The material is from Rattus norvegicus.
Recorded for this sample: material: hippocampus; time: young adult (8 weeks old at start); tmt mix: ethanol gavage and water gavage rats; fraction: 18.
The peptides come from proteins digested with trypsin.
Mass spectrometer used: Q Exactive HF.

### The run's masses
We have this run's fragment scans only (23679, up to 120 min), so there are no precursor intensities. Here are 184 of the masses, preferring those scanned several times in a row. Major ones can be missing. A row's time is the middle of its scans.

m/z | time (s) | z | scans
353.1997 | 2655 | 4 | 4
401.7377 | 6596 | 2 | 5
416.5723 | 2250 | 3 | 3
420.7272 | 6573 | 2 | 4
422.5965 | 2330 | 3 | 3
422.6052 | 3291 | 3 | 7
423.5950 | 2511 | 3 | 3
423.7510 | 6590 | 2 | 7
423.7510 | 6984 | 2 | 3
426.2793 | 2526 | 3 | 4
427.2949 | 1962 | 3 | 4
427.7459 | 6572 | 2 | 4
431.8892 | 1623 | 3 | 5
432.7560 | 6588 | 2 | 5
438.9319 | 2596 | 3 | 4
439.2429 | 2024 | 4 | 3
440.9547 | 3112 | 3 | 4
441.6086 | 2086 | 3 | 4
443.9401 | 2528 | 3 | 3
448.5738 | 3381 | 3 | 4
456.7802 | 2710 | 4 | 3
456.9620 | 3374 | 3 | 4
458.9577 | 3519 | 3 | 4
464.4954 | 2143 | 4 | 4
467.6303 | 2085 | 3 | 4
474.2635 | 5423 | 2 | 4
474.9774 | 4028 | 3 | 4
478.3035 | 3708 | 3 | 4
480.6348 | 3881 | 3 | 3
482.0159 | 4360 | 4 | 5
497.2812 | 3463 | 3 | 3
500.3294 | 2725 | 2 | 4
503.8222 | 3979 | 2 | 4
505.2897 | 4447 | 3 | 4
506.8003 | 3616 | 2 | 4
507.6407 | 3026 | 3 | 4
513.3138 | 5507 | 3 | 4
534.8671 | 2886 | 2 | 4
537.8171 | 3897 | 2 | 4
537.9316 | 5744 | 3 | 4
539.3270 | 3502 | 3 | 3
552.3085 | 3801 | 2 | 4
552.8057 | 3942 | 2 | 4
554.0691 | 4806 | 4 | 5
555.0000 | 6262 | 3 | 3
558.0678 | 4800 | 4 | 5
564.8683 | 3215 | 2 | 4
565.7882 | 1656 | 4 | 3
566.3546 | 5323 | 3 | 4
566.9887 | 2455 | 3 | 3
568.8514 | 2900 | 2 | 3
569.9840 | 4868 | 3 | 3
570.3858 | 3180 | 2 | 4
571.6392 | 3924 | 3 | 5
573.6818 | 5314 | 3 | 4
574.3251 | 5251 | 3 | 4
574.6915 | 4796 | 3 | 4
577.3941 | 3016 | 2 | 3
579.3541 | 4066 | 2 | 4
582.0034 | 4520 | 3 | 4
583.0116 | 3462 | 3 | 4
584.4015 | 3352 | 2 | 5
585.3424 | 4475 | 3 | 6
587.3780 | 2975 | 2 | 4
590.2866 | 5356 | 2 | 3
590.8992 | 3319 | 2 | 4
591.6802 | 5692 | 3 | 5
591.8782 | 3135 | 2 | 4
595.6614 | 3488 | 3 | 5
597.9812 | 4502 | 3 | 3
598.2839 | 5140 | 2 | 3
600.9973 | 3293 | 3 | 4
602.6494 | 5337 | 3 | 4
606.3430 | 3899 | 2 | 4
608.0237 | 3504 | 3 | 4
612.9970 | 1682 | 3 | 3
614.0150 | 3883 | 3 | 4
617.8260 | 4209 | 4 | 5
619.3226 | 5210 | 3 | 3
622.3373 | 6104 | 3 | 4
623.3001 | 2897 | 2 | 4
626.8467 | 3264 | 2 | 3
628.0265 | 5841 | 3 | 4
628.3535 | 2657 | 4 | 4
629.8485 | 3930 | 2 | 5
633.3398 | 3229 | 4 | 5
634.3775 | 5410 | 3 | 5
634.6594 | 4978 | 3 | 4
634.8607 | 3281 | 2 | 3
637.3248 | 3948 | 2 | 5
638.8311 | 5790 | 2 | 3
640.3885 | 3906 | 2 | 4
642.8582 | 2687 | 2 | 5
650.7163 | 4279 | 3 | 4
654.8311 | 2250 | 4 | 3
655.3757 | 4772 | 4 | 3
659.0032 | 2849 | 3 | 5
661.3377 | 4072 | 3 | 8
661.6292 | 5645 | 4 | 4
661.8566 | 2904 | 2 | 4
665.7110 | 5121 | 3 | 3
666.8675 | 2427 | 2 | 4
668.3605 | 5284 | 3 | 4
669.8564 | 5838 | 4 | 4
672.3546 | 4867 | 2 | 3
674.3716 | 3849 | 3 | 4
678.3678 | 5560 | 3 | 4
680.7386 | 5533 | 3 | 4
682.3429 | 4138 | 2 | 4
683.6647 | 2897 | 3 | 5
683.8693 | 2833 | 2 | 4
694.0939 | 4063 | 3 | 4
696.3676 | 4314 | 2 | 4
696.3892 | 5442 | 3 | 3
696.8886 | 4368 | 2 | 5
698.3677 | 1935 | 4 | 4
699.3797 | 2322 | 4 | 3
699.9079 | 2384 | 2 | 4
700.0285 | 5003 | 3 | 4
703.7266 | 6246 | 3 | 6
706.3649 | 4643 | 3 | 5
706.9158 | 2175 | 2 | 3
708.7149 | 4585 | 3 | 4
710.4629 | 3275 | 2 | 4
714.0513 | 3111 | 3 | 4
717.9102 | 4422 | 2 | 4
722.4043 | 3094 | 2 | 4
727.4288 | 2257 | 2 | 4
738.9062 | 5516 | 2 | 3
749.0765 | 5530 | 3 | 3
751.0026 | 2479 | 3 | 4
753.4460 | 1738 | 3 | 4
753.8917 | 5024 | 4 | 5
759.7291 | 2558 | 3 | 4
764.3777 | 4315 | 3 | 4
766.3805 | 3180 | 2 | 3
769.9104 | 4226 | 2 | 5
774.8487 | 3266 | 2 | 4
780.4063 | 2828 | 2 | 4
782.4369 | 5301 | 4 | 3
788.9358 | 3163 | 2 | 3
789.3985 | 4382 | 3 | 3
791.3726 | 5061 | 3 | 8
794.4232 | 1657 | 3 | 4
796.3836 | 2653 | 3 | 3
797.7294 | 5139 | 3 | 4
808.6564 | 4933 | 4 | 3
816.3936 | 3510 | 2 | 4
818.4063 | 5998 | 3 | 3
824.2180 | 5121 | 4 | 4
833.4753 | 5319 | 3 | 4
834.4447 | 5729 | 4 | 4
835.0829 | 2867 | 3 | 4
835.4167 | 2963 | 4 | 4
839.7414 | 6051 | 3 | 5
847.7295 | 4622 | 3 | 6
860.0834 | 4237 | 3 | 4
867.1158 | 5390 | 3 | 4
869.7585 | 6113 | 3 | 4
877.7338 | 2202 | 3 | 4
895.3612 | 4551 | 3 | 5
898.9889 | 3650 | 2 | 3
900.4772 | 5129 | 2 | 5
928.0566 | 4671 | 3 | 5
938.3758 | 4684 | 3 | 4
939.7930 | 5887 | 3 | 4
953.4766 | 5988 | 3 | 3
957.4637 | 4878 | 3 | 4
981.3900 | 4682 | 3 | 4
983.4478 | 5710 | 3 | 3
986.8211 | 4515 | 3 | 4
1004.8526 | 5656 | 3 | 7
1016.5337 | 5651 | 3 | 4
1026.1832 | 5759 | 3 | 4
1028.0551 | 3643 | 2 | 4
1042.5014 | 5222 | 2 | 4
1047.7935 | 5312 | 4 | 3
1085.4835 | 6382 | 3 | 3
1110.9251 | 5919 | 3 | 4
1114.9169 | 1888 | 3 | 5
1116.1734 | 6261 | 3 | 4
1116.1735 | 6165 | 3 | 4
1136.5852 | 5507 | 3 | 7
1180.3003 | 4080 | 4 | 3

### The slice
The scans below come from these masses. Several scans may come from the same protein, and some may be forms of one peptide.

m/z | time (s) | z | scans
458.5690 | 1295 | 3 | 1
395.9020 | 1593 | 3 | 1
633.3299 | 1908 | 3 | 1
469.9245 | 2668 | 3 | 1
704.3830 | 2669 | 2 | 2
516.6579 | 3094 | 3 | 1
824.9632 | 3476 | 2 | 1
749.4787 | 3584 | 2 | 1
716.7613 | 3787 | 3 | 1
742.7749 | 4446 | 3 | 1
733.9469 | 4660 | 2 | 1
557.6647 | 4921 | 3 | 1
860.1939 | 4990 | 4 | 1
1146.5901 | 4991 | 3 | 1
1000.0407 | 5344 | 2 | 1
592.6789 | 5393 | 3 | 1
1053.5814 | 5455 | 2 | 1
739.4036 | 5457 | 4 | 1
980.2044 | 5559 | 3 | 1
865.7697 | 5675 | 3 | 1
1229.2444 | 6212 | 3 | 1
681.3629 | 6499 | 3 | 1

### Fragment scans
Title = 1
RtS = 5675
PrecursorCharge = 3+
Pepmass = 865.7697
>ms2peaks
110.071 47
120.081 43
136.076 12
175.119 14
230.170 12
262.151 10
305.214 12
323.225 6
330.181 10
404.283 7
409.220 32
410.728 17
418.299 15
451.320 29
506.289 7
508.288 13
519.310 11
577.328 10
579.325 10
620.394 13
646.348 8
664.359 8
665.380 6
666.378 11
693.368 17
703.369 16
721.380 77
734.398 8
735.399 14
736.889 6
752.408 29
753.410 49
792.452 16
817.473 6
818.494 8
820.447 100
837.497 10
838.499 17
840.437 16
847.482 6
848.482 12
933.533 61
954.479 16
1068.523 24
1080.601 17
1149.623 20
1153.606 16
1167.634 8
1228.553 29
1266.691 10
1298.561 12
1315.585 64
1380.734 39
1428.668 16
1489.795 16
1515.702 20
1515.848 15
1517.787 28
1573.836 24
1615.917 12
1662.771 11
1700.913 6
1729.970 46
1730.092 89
Fragment annotation:
y1	175.119
y2	262.151
y3	409.220
y4	508.288
y5	579.325
y6	693.368
y7	840.437
y8	954.479
y9	1068.523
y10	1228.553
y11	1315.585
y12	1428.668
y13	1515.702
y14	1662.771
b2	506.289
b3	577.328
b4	664.359
b5	721.380
b6	820.447
b7	933.533
b8	1080.601
b9	1167.634
y11-NH3	1298.561
b4-H2O	646.348
b5-H2O	703.369
b9-H2O	1149.623
a6	792.452
imm F	120.081
intact tag	305.214
Proposed peptide: [TMTpro]-NSASGVLFSLSC[Carbamidomethyl]NNFNAVFSR (near certain)

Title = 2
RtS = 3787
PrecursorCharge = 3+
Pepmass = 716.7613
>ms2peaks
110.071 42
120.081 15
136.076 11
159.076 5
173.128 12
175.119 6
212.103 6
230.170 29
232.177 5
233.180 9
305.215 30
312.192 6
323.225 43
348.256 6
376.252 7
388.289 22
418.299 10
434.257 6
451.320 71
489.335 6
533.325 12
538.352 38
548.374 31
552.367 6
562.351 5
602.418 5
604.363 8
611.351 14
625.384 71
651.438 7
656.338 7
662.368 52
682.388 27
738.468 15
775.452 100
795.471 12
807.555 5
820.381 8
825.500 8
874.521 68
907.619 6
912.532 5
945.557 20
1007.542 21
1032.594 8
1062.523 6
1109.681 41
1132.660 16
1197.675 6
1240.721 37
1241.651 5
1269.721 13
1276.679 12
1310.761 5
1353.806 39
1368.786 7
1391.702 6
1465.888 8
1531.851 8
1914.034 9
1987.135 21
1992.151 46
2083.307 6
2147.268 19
Fragment annotation:
y1	451.320
y2	611.351
y3	682.388
y4	795.471
y8	1241.651
b3	907.619
b5	1109.681
b6	1240.721
b7	1353.806
intact tag	305.215
Proposed peptide: [TMTpro]-K[TMTpro]AVSDMLIAC[Carbamidomethyl]K[TMTpro] (near certain)

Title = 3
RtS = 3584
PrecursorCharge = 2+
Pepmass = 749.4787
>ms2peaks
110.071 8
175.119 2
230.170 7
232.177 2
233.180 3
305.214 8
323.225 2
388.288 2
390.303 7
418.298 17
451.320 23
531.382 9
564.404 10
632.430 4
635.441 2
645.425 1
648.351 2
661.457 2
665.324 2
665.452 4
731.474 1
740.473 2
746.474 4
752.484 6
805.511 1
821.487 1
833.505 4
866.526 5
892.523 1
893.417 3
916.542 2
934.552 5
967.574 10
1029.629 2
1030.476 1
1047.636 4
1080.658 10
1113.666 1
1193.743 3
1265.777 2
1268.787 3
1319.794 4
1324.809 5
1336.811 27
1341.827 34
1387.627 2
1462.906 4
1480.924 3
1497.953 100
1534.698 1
Fragment annotation:
y1	451.320
y2	564.404
y3	665.452
y4	752.484
y5	866.526
y6	967.574
y7	1080.658
b1	418.298
b2	531.382
b3	632.430
b4	746.474
b5	833.505
b6	934.552
b7	1047.636
b6-H2O	916.542
b7-H2O	1029.629
a1	390.303
a5	805.511
prec-H2O++	740.473
prec	1497.953
intact tag	305.214
Proposed peptide: [TMTpro]-IITNSTLK[TMTpro] (near certain)

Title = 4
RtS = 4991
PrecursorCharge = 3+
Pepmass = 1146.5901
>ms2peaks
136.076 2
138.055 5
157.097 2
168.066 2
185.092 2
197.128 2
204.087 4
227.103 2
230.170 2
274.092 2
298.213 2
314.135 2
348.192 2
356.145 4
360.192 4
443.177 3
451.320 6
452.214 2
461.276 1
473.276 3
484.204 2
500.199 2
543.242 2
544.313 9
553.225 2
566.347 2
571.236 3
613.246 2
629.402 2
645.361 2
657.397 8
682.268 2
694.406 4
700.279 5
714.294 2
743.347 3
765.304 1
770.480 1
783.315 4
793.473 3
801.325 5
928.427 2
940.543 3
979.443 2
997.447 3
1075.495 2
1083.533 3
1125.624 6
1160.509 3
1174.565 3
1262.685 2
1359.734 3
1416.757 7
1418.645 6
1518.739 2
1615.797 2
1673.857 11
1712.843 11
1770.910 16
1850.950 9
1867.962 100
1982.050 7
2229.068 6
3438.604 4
Fragment annotation:
y1	451.320
y2	566.347
y3	694.406
y4	793.473
y5	940.543
y7	1125.624
y8	1262.685
y9	1359.734
y10	1416.757
y13	1673.857
y14	1770.910
y15	1867.962
b2	185.092
b3	314.135
b4	443.177
b5	500.199
b6	571.236
b7	700.279
b8	801.325
b10	997.447
b11	1160.509
y15-NH3	1850.950
b6-H2O	553.225
b7-H2O	682.268
b8-H2O	783.315
b10-H2O	979.443
a2	157.097
a6	543.242
internal PV	197.128
internal PE	227.103
internal LAL	298.213
internal YLA	348.192
internal PEE	356.145
internal PVY	360.192
internal PPGAE	452.214
internal YLAL	461.276
internal PVYL	473.276
internal PEEGA	484.204
internal PVYLA	544.313
internal PEEGAE	613.246
internal PVYLAL	657.397
imm Y	136.076
Proposed peptide: SPEEGAETPVYLALLPPGAEGPHGQFVQDK[TMTpro] (near certain)

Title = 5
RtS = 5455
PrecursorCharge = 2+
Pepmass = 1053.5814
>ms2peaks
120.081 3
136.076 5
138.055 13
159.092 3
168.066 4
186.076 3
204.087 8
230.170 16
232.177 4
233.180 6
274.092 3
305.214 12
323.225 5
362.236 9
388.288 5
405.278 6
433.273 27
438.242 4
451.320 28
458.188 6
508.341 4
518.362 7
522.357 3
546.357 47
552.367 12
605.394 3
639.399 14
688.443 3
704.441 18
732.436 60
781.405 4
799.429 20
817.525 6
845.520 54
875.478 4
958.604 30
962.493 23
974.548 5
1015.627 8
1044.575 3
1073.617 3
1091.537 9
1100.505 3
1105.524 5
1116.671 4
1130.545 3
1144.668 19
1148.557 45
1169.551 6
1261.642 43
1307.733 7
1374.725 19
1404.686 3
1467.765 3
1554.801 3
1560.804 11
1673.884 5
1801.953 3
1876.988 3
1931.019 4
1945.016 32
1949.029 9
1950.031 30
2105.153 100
Fragment annotation:
y1	451.320
y2	552.367
y3	639.399
y4	799.429
y5	962.493
y6	1091.537
y7	1148.557
y8	1261.642
y9	1374.725
y10	1560.804
y11	1673.884
b1	362.236
b2	433.273
b3	546.357
b4	732.436
b5	845.520
b6	958.604
b7	1015.627
b8	1144.668
b9	1307.733
b10	1467.765
b11	1554.801
y7-H2O	1130.545
a2	405.278
a3	518.362
a4	704.441
a5	817.525
a8	1116.671
prec-H2O++	1044.575
imm Y	136.076
imm W	159.092
intact tag	305.214
Proposed peptide: [TMTpro]-GALWILGEYC[Carbamidomethyl]STK[TMTpro] (near certain)

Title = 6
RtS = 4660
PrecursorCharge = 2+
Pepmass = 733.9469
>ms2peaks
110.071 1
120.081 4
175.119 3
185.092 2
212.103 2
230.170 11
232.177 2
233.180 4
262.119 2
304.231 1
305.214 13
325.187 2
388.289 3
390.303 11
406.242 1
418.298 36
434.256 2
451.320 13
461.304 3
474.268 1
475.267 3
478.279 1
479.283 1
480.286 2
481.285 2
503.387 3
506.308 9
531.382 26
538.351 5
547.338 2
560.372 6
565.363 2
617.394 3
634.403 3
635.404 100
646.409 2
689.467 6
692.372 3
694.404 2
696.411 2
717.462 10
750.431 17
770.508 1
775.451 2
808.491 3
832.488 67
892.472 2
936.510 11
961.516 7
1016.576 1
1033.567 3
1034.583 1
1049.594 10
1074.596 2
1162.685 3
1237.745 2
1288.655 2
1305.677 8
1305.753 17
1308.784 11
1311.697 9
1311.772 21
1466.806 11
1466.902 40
Fragment annotation:
y1	451.320
y2	538.351
y3	635.404
y4	750.431
y5	936.510
y6	1049.594
b1	418.298
b2	531.382
b3	717.462
b4	832.488
b6	1016.576
y3-H2O	617.394
a1	390.303
a2	503.387
a3	689.467
internal PS	185.092
intact tag	305.214
Proposed peptide: [TMTpro]-LLWDPSK[TMTpro] (near certain)

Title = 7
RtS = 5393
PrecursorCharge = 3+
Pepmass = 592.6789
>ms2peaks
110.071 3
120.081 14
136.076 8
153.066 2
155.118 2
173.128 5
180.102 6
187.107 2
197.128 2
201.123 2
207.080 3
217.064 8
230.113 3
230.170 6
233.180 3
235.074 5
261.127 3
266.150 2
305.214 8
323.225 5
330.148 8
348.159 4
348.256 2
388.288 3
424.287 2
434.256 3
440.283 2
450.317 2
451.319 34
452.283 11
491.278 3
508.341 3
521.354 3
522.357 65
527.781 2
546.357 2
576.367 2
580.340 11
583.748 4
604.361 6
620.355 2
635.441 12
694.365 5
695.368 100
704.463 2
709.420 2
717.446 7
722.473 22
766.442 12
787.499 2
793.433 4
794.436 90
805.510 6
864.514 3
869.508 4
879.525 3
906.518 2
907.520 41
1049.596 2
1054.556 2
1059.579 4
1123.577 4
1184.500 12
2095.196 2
Fragment annotation:
y1	451.319
y2	522.357
y3	635.441
y4	722.473
y5	869.508
b1	452.283
b2	580.340
b3	695.368
b4	794.436
b5	907.520
b6	1054.556
y4-H2O	704.463
y5-CH4SO	805.510
b7-H2O	1123.577
a1	424.287
a4	766.442
a5	879.525
internal SL-CO	173.128
internal SL	201.123
internal M[Oxidation]S-CO	207.080
internal M[Oxidation]S-H2O	217.064
internal M[Oxidation]S	235.074
internal LM[Oxidation]	261.127
internal LM[Oxidation]S-H2O	330.148
internal LM[Oxidation]S	348.159
imm F	120.081
intact tag	305.214
Proposed peptide: [TMTpro]-FQDVLM[Oxidation]SLAK[TMTpro] (near certain)

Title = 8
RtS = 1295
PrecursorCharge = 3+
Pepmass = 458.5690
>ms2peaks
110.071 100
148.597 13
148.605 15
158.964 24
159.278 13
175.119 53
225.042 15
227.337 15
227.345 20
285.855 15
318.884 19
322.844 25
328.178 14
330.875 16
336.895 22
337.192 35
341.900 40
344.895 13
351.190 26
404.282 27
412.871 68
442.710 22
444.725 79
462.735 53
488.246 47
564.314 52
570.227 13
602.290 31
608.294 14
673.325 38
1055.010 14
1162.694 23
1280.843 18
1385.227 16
Fragment annotation:
y1	175.119
y4	488.246
y5	602.290
y6	673.325
b1	404.282
b2	564.314
b3++	351.190
imm H	110.071
Proposed peptide: [TMTpro]-VC[Carbamidomethyl]HANPSER (very likely)

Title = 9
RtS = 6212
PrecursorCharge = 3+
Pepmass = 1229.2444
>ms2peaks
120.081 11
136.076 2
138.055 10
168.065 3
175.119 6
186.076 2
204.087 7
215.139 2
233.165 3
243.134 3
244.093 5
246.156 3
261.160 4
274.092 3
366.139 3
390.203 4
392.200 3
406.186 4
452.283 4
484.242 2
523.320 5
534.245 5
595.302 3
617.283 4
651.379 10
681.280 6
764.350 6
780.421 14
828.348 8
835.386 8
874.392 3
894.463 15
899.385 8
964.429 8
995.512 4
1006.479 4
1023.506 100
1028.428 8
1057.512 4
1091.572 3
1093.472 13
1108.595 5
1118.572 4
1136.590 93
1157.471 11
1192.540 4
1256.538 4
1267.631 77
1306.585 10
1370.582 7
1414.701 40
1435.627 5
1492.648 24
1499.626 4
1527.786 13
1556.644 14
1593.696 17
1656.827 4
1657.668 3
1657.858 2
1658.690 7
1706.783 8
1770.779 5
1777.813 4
Fragment annotation:
y1	175.119
y2	246.156
y3	406.186
y4	534.245
y5	681.280
y6	828.348
y7	899.385
y8	1028.428
y9	1157.471
y10	1256.538
y11	1370.582
y12	1499.626
y13	1556.644
y15	1770.779
b1	452.283
b2	523.320
b3	651.379
b4	780.421
b5	894.463
b6	1023.506
b7	1136.590
b8	1267.631
b9	1414.701
b10	1527.786
b11	1656.827
y5-CH4SO	617.283
y6-CH4SO	764.350
y7-CH4SO	835.386
y8-CH4SO	964.429
y9-CH4SO	1093.472
y10-CH4SO	1192.540
y11-CH4SO	1306.585
y12-CH4SO	1435.627
y13-CH4SO	1492.648
y14-CH4SO	1593.696
y15-CH4SO	1706.783
y16-CH4SO	1777.813
b6-NH3	1006.479
b7-H2O	1118.572
a6	995.512
a7	1108.595
internal LT	215.139
internal FL-CO	233.165
internal EL	243.134
internal EN	244.093
internal FL	261.160
internal FLE	390.203
internal LMF	392.200
imm F	120.081
Proposed peptide: [TMTpro]-FAQENELMFLETSALTGENVEEAFM[Oxidation]QC[Carbamidomethyl]AR (near certain)

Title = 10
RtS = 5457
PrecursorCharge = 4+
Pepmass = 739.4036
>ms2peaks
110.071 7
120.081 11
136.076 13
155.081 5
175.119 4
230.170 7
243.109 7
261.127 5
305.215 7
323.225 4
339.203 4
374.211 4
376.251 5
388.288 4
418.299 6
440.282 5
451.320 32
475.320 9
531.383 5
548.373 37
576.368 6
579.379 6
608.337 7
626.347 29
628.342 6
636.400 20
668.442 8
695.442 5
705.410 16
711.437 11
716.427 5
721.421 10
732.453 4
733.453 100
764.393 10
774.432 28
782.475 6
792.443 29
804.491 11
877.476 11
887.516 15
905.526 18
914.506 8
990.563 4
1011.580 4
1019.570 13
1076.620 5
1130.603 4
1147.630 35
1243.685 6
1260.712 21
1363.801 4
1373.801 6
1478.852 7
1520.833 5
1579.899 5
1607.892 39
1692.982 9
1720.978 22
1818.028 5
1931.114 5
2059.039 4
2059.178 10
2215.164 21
Fragment annotation:
y1	451.320
y2	579.379
y3	636.400
y4	733.453
y5	804.491
b1	376.251
b2	475.320
b3	576.368
b4	705.410
b5	792.443
b6	905.526
b7	1019.570
b8	1147.630
b9	1260.712
b10	1373.801
b11	1520.833
y4-NH3	716.427
b5-H2O	774.432
b6-H2O	887.516
b8-NH3	1130.603
b9-NH3	1243.685
a3	548.373
internal PG	155.081
internal NQ	243.109
internal IM[Oxidation]	261.127
internal LIM[Oxidation]	374.211
intact tag	305.215
Proposed peptide: [TMTpro]-AVTESINQLIM[Oxidation]LC[Carbamidomethyl]TQQAPGQK[TMTpro] (near certain)

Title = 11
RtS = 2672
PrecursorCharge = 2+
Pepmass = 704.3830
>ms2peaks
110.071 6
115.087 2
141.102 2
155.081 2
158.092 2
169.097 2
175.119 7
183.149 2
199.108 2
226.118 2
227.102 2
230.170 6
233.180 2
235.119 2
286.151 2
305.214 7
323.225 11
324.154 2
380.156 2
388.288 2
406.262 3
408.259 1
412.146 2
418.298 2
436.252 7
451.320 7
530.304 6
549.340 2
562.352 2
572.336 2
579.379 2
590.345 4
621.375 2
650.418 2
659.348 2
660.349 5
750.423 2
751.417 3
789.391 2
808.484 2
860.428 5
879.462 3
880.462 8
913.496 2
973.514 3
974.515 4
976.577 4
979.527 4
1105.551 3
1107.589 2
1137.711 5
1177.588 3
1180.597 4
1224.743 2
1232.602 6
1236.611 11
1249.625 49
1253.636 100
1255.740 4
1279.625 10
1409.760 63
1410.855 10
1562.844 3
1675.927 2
Fragment annotation:
y1	175.119
y4	530.304
y5	659.348
b1	436.252
b2	549.340
y1-NH3	158.092
y2-NH3	286.151
a1	408.259
intact tag	305.214
Proposed peptide: [TMTpro]-MIAEEVQQR (very likely)

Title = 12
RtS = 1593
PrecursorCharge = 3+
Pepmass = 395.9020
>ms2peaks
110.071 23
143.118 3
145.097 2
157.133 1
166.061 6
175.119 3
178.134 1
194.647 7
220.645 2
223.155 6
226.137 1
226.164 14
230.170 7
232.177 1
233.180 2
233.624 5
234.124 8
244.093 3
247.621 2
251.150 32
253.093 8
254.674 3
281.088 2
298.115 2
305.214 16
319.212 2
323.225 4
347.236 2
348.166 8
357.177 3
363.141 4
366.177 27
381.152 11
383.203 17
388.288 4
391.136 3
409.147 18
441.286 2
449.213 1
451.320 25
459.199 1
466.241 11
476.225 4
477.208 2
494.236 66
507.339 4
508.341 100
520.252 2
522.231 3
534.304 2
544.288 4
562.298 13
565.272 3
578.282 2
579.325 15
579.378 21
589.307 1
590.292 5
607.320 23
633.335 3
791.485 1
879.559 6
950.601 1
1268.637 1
Fragment annotation:
y1	451.320
y1++	226.164
y2	508.341
y2++	254.674
b3	383.203
b3-NH3	366.177
intact tag	305.214
Proposed peptide: [Acetyl]-SRPPPTGK[TMTpro] (likely)

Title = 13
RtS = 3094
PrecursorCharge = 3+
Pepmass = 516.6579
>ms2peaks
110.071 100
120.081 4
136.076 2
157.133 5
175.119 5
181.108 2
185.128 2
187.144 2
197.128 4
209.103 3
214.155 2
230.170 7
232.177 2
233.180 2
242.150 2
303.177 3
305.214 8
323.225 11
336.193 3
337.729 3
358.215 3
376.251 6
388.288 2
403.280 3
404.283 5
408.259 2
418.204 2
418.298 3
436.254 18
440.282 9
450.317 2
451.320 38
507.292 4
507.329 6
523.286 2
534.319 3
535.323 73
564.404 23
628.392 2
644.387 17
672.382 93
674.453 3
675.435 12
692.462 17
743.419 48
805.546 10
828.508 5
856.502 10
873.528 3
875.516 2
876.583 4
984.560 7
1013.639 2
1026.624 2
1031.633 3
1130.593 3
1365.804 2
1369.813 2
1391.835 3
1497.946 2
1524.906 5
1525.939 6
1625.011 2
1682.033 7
Fragment annotation:
y1	451.320
y2	564.404
y3	692.462
y4	805.546
y4++	403.280
y5	876.583
y6	1013.639
y6++	507.329
b1	436.254
b2	535.323
b3	672.382
b4	743.419
b5	856.502
b6	984.560
y3-H2O	674.453
y3-NH3	675.435
a1	408.259
a3	644.387
a5	828.508
internal AI-CO	157.133
internal HA-CO	181.108
internal AI	185.128
internal HA	209.103
internal IQ-CO	214.155
internal IQ	242.150
imm H	110.071
intact tag	305.214
Proposed peptide: [TMTpro]-MVHAIQIK[TMTpro] (near certain)

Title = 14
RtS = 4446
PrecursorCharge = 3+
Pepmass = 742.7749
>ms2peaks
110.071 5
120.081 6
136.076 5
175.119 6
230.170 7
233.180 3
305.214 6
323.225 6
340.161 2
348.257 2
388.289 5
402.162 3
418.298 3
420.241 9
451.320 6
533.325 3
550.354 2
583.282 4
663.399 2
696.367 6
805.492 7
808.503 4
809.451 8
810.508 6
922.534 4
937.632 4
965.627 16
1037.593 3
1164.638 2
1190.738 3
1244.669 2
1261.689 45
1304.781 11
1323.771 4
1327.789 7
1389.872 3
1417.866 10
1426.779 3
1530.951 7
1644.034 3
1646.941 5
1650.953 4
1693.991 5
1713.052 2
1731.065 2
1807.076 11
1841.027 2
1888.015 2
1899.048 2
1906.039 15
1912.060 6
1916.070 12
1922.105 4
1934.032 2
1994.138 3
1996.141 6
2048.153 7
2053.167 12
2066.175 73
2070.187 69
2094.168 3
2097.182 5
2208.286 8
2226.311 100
Fragment annotation:
y1	175.119
y5	583.282
y6	696.367
y7	809.451
y8	922.534
y10	1164.638
y11	1261.689
y12	1693.991
y13	1807.076
b1	420.241
b2	533.325
b3	965.627
b5	1190.738
b6	1304.781
b7	1417.866
b8	1530.951
b9	1644.034
b10	1731.065
y11-NH3	1244.669
b10-H2O	1713.052
a3	937.632
a7	1389.872
prec	2226.311
internal PQN	340.161
imm Y	136.076
intact tag	305.214
Proposed peptide: [TMTpro]-DLK[TMTpro]PQNILLSYASR (near certain)

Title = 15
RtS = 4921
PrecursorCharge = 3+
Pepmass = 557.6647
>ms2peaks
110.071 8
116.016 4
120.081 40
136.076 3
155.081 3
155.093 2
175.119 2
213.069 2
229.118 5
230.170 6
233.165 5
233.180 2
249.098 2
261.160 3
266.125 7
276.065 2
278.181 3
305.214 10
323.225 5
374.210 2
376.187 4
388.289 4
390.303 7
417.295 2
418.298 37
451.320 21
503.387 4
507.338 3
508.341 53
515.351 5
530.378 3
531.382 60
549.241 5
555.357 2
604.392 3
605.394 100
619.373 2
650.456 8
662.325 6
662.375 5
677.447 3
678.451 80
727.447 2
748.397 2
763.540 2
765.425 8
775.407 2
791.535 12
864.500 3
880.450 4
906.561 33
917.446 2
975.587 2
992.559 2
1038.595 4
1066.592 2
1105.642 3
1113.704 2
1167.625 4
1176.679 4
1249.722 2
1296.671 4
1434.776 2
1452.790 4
Fragment annotation:
y1	451.320
y2	508.341
y3	605.394
y4	765.425
y5	880.450
b1	418.298
b2	531.382
b3	678.451
b4	791.535
b5	906.561
b6	1066.592
y4-NH3	748.397
a1	390.303
a2	503.387
a3	650.456
a4	763.540
a6	1038.595
internal PG	155.081
internal ID	229.118
internal IF-CO	233.165
internal IF	261.160
internal DC[Carbamidomethyl]	276.065
internal FID	376.187
imm F	120.081
intact tag	305.214
Proposed peptide: [TMTpro]-LIFIDC[Carbamidomethyl]PGK[TMTpro] (near certain)

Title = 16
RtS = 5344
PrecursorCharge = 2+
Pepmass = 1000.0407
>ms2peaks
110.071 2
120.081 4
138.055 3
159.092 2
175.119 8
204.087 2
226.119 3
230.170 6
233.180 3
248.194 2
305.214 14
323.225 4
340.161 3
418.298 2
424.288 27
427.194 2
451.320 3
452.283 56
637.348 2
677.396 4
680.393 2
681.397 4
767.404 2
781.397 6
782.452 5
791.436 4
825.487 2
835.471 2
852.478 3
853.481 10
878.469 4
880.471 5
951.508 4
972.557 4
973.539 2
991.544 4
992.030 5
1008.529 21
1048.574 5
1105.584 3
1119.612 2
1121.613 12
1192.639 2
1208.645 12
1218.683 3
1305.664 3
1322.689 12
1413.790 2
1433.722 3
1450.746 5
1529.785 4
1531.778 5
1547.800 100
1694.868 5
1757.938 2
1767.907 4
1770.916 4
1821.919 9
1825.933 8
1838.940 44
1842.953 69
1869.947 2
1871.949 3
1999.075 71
Fragment annotation:
y1	175.119
y5	637.348
y7	781.397
y8	880.471
y9	951.508
y10	1008.529
y11	1121.613
y12	1208.645
y13	1322.689
y14	1450.746
y15	1547.800
b1	452.283
b3	677.396
b4	791.436
b5	878.469
b6	991.544
b7	1048.574
b8	1119.612
b9	1218.683
y13-NH3	1305.664
y14-NH3	1433.722
y15-H2O	1529.785
b6-H2O	973.539
a1	424.288
prec	1999.075
internal PQ	226.119
internal PQN	340.161
internal PQNS	427.194
imm F	120.081
intact tag	305.214
Proposed peptide: [TMTpro]-FPQNSIGAVGSAMFLR (near certain)

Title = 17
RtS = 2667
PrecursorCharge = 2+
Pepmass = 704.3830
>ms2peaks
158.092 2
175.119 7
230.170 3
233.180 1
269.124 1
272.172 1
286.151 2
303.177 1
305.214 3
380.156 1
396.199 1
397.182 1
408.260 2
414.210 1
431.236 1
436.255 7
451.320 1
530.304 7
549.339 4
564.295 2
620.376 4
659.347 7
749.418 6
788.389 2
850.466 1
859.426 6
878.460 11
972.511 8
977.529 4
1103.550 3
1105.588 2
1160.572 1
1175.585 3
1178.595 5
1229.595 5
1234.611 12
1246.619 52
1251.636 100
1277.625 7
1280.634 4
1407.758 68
The same precursor as scan 11 and at about the same time. The peaks in common include scan 11's b1, b2, y1, y4 and y5.
Fragment annotation:
y1	175.119
y2	303.177
y3	431.236
y4	530.304
y5	659.347
y6	788.389
y7	859.426
y8	972.511
b1	436.255
b2	549.339
b3	620.376
b4	749.418
b5	878.460
b6	977.529
b7	1105.588
y1-NH3	158.092
y2-NH3	286.151
y3-NH3	414.210
a1	408.260
a5	850.466
prec	1407.758
intact tag	305.214
Proposed peptide: [TMTpro]-MIAEEVQQR (near certain)

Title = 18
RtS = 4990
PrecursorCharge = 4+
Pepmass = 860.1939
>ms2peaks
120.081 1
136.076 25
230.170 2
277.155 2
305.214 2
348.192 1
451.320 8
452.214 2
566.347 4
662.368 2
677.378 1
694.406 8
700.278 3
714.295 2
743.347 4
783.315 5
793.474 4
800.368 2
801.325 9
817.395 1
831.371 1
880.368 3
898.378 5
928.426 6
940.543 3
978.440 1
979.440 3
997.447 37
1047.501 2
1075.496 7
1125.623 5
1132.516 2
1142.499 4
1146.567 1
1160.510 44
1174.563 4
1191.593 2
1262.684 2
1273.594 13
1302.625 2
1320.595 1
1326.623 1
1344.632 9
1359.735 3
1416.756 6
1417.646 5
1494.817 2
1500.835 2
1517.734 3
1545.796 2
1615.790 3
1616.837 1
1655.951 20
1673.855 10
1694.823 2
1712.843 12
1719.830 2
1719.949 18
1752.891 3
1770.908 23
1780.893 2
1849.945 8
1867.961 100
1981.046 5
Same neutral mass as scan 4, in a different charge state and at about the same time. Shared peaks include scan 4's y5, y7, y8, y9, y10, y13, y14 and y15.
Fragment annotation:
y1	451.320
y2	566.347
y3	694.406
y4	793.474
y5	940.543
y7	1125.623
y8	1262.684
y9	1359.735
y10	1416.756
y11	1545.796
y12	1616.837
y13	1673.855
y14	1770.908
y15	1867.961
y16	1981.046
b7	700.278
b8	801.325
b9	898.378
b10	997.447
b11	1160.510
b12	1273.594
b13	1344.632
y3-NH3	677.378
y14-H2O	1752.891
y15-H2O	1849.945
b8-H2O	783.315
b9-H2O	880.368
b10-H2O	979.440
b11-H2O	1142.499
b13-H2O	1326.623
a11	1132.516
internal YL	277.155
internal YLA	348.192
internal PPGAE	452.214
imm F	120.081
imm Y	136.076
intact tag	305.214
Proposed peptide: SPEEGAETPVYLALLPPGAEGPHGQFVQDK[TMTpro] (near certain)

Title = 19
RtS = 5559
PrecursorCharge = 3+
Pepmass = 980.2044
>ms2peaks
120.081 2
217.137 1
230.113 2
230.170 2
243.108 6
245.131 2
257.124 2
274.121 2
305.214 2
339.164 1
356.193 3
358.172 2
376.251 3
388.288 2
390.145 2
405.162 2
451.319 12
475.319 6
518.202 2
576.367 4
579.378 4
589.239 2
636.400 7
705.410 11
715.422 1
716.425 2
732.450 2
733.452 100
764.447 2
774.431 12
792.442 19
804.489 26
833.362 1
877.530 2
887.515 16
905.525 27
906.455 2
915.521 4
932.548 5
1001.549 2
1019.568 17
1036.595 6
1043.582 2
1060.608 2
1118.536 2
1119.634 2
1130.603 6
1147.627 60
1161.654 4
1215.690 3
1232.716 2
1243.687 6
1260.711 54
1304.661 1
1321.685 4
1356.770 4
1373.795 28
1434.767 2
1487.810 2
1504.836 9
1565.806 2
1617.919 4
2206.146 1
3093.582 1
Against scan 10, the neutral mass is about 15.99 Da lighter. Shared peaks include that scan's b8, b9, b10, y1, y2, y3, y4 and y5. Shifted by that mass: that scan's b11 to 1504.836.
Fragment annotation:
y1	451.319
y2	579.378
y3	636.400
y4	733.452
y5	804.489
y6	932.548
y7	1060.608
y8	1161.654
y9	1321.685
y10	1434.767
y11	1565.806
b1	376.251
b2	475.319
b3	576.367
b4	705.410
b5	792.442
b6	905.525
b7	1019.568
b8	1147.627
b9	1260.711
b10	1373.795
b11	1504.836
b12	1617.919
b17	2206.146
y4-NH3	716.425
y6-NH3	915.521
y7-NH3	1043.582
y9-NH3	1304.661
b5-H2O	774.431
b6-H2O	887.515
b7-H2O	1001.549
b8-NH3	1130.603
b9-NH3	1243.687
b10-NH3	1356.770
b11-NH3	1487.810
a5	764.447
a6	877.530
a8	1119.634
a9	1232.716
internal IM-CO	217.137
internal TQ	230.113
internal NQ	243.108
internal IM	245.131
internal QQ	257.124
internal LC[Carbamidomethyl]	274.121
internal INQ	356.193
internal TQQ	358.172
internal C[Carbamidomethyl]TQ	390.145
internal MLC[Carbamidomethyl]	405.162
internal C[Carbamidomethyl]TQQ	518.202
intact tag	305.214
Proposed peptide: [TMTpro]-AVTESINQLIMLC[Carbamidomethyl]TQQAPGQK[TMTpro] (near certain)

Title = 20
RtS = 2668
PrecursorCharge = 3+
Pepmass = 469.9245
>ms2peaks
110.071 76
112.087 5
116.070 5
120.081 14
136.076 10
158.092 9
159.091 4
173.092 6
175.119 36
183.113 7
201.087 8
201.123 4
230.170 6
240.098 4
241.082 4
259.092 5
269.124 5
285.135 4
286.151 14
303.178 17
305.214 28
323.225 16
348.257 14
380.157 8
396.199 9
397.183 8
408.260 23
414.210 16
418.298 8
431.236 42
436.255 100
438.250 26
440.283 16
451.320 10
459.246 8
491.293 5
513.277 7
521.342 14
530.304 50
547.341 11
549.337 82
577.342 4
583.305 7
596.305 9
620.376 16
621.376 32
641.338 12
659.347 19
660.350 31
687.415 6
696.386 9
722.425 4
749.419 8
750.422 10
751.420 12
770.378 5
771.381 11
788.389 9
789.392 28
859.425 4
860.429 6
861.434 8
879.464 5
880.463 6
The same neutral mass as scan 11, at another charge and at about the same time. Shared peaks include that scan's b1, b2, y1, y4 and y5.
Fragment annotation:
y1	175.119
y2	303.178
y3	431.236
y4	530.304
y5	659.347
y6	788.389
y7	859.425
b1	436.255
b2	549.337
b3	620.376
b4	749.419
y1-NH3	158.092
y2-NH3	286.151
y3-NH3	414.210
y4-NH3	513.277
y5-H2O	641.338
y6-H2O	770.378
a1	408.260
a2	521.342
internal AE-CO	173.092
internal AE	201.087
internal EE-H2O	241.082
internal EE	259.092
imm R-NH3	112.087
intact tag	305.214
Proposed peptide: [TMTpro]-MIAEEVQQR (near certain)

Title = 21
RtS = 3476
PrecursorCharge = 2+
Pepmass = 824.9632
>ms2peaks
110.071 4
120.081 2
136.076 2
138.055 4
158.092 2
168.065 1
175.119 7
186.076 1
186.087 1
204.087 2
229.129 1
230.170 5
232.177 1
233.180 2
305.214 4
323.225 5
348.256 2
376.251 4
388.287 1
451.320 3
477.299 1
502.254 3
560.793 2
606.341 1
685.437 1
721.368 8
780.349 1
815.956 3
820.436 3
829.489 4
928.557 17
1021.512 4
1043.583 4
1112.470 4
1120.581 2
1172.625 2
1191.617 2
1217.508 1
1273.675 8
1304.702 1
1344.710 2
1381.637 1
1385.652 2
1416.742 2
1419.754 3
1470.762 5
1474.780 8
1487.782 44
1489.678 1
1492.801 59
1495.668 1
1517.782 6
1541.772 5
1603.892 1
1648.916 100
Fragment annotation:
y1	175.119
y7	685.437
y9	829.489
y10	928.557
y11	1043.583
y12	1172.625
y13	1273.675
b1	376.251
b2	477.299
b3	606.341
b4	721.368
b5	820.436
b8	1021.512
b9	1120.581
b10	1191.617
b11	1304.702
y1-NH3	158.092
y2-NH3	229.129
a1	348.256
prec-H2O++	815.956
prec	1648.916
intact tag	305.214
Proposed peptide: [TMTpro]-ATEDVGSGVALVAR (near certain)

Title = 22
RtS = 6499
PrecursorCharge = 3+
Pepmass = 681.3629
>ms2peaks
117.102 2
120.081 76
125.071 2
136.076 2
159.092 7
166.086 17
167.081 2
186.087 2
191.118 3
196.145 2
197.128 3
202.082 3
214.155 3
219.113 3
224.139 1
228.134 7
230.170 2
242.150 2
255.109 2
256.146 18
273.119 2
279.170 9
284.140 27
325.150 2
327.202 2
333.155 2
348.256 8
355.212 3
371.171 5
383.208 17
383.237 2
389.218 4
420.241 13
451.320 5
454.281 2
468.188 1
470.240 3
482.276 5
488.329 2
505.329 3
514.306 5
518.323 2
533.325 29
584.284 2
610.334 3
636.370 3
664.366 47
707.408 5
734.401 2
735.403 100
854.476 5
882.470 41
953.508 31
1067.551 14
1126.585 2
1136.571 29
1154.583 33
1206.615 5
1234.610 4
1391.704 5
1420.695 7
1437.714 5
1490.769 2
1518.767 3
Fragment annotation:
y1	166.086
y2	279.170
b1	420.241
b2	533.325
b3	664.366
b4	735.403
b5	882.470
b6	953.508
b7	1067.551
b8	1154.583
b10	1437.714
y3-H2O	389.218
b8-H2O	1136.571
b9-NH3	1234.610
b10-NH3	1420.695
b11-H2O	1518.767
a2	505.329
a3	636.370
a4	707.408
a5	854.476
a8	1126.585
internal AN	186.087
internal AF-CO	191.118
internal NS	202.082
internal QL-CO	214.155
internal AF	219.113
internal VQ	228.134
internal QL	242.150
internal ANS-H2O	255.109
internal PW-CO	256.146
internal ANS	273.119
internal PW	284.140
internal VVQ	327.202
internal FAN	333.155
internal SPW	371.171
internal PWV	383.208
internal SPWV	470.240
internal PWVV	482.276
internal PWVVQ	610.334
imm F	120.081
imm W	159.092
Proposed peptide: [TMTpro]-DIMAFANSPWVVQLF (near certain)

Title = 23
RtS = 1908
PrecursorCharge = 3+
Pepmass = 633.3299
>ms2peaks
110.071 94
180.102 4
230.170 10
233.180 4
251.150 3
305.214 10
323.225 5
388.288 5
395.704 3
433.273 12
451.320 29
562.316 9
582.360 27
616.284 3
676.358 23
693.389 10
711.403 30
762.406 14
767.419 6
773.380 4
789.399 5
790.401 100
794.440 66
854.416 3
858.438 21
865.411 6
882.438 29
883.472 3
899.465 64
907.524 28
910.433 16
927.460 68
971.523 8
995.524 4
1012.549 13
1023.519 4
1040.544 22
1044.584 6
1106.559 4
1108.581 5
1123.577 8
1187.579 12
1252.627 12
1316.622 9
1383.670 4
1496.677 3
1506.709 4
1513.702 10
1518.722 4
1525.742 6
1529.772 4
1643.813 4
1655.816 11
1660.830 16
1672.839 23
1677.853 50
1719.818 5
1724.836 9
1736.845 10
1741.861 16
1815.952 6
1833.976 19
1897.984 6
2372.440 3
Fragment annotation:
y1	451.320
y2	582.360
y3	711.403
y4	858.438
y5	971.523
y6	1108.581
b1	433.273
b2	562.316
b3	676.358
b4	790.401
b5	927.460
b6	1040.544
b7	1187.579
b8	1316.622
y3-H2O	693.389
y4-CH4SO	794.440
y5-CH4SO	907.524
y6-CH4SO	1044.584
b4-NH3	773.380
b5-NH3	910.433
b6-NH3	1023.519
b7-CH4SO	1123.577
b8-CH4SO	1252.627
b9-CH4SO	1383.670
a4	762.406
a5	899.465
a6	1012.549
prec	1897.984
internal HL	251.150
imm H	110.071
intact tag	305.214
Proposed peptide: [TMTpro]-QENNHLM[Oxidation]EMK[TMTpro] (near certain)

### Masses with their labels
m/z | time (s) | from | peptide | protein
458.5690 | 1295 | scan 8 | [TMTpro]-VC[Carbamidomethyl]HANPSER | Copb1
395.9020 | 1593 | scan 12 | [Acetyl]-SRPPPTGK[TMTpro] (uncertain) | Rock2, if the peptide is right
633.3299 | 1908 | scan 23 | [TMTpro]-QENNHLM[Oxidation]EMK[TMTpro] | Rock2
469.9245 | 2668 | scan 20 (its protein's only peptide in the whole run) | [TMTpro]-MIAEEVQQR | L2hgdh (rests on one peptide)
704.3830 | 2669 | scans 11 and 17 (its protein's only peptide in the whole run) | [TMTpro]-MIAEEVQQR | L2hgdh (rests on one peptide)
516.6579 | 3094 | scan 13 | [TMTpro]-MVHAIQIK[TMTpro] | Nf1
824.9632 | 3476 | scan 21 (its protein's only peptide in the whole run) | [TMTpro]-ATEDVGSGVALVAR | Amdhd2 (rests on one peptide)
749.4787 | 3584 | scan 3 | [TMTpro]-IITNSTLK[TMTpro] | a variant or close relative of Nf1
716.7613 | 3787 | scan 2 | [TMTpro]-K[TMTpro]AVSDMLIAC[Carbamidomethyl]K[TMTpro] | Tln2
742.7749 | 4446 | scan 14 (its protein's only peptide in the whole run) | [TMTpro]-DLK[TMTpro]PQNILLSYASR | Ulk2 (rests on one peptide)
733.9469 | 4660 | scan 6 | [TMTpro]-LLWDPSK[TMTpro] | Blvrb
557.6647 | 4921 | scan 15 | [TMTpro]-LIFIDC[Carbamidomethyl]PGK[TMTpro] | Nf1
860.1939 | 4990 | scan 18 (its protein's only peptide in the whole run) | SPEEGAETPVYLALLPPGAEGPHGQFVQDK[TMTpro] | Cbr1 (rests on one peptide)
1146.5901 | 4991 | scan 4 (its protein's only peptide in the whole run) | SPEEGAETPVYLALLPPGAEGPHGQFVQDK[TMTpro] | Cbr1 (rests on one peptide)
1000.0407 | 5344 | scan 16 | [TMTpro]-FPQNSIGAVGSAMFLR | Nf1
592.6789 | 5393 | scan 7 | [TMTpro]-FQDVLM[Oxidation]SLAK[TMTpro] | Tln2
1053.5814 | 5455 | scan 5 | [TMTpro]-GALWILGEYC[Carbamidomethyl]STK[TMTpro] | Copb1
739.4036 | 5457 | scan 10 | [TMTpro]-AVTESINQLIM[Oxidation]LC[Carbamidomethyl]TQQAPGQK[TMTpro] | Tln2
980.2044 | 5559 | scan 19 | [TMTpro]-AVTESINQLIMLC[Carbamidomethyl]TQQAPGQK[TMTpro] | Tln2
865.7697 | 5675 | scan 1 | [TMTpro]-NSASGVLFSLSC[Carbamidomethyl]NNFNAVFSR | Nf1
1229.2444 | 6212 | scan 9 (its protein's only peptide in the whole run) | [TMTpro]-FAQENELMFLETSALTGENVEEAFM[Oxidation]QC[Carbamidomethyl]AR | Rab4a (rests on one peptide)
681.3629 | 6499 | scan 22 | [TMTpro]-DIMAFANSPWVVQLF | Rock2 (or a close relative)

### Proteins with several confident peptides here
- Scans 1, 3, 13, 15 and 16: 5 peptides of Neurofibromin (Nf1, P97526) or of its close relatives.
- Scans 2, 7, 10 and 19: 3 peptides of Talin 2 (Tln2, D3ZA84). These scans cover residues 669-678, 1345-1365 and 2213-2223 of its 2559 residues.
- Scans 5 and 8: 2 peptides of Coatomer subunit beta (Copb1, P23514). These scans cover residues 234-242 and 457-469 of its 953 residues.
- Scans 22 and 23: 2 peptides of Rho-associated protein kinase 2 (Rock2, Q62868). These scans cover residues 142-156 and 829-838 of its 1388 residues. 1 of the peptides could also come from a close relative. Scan 12 may belong here too.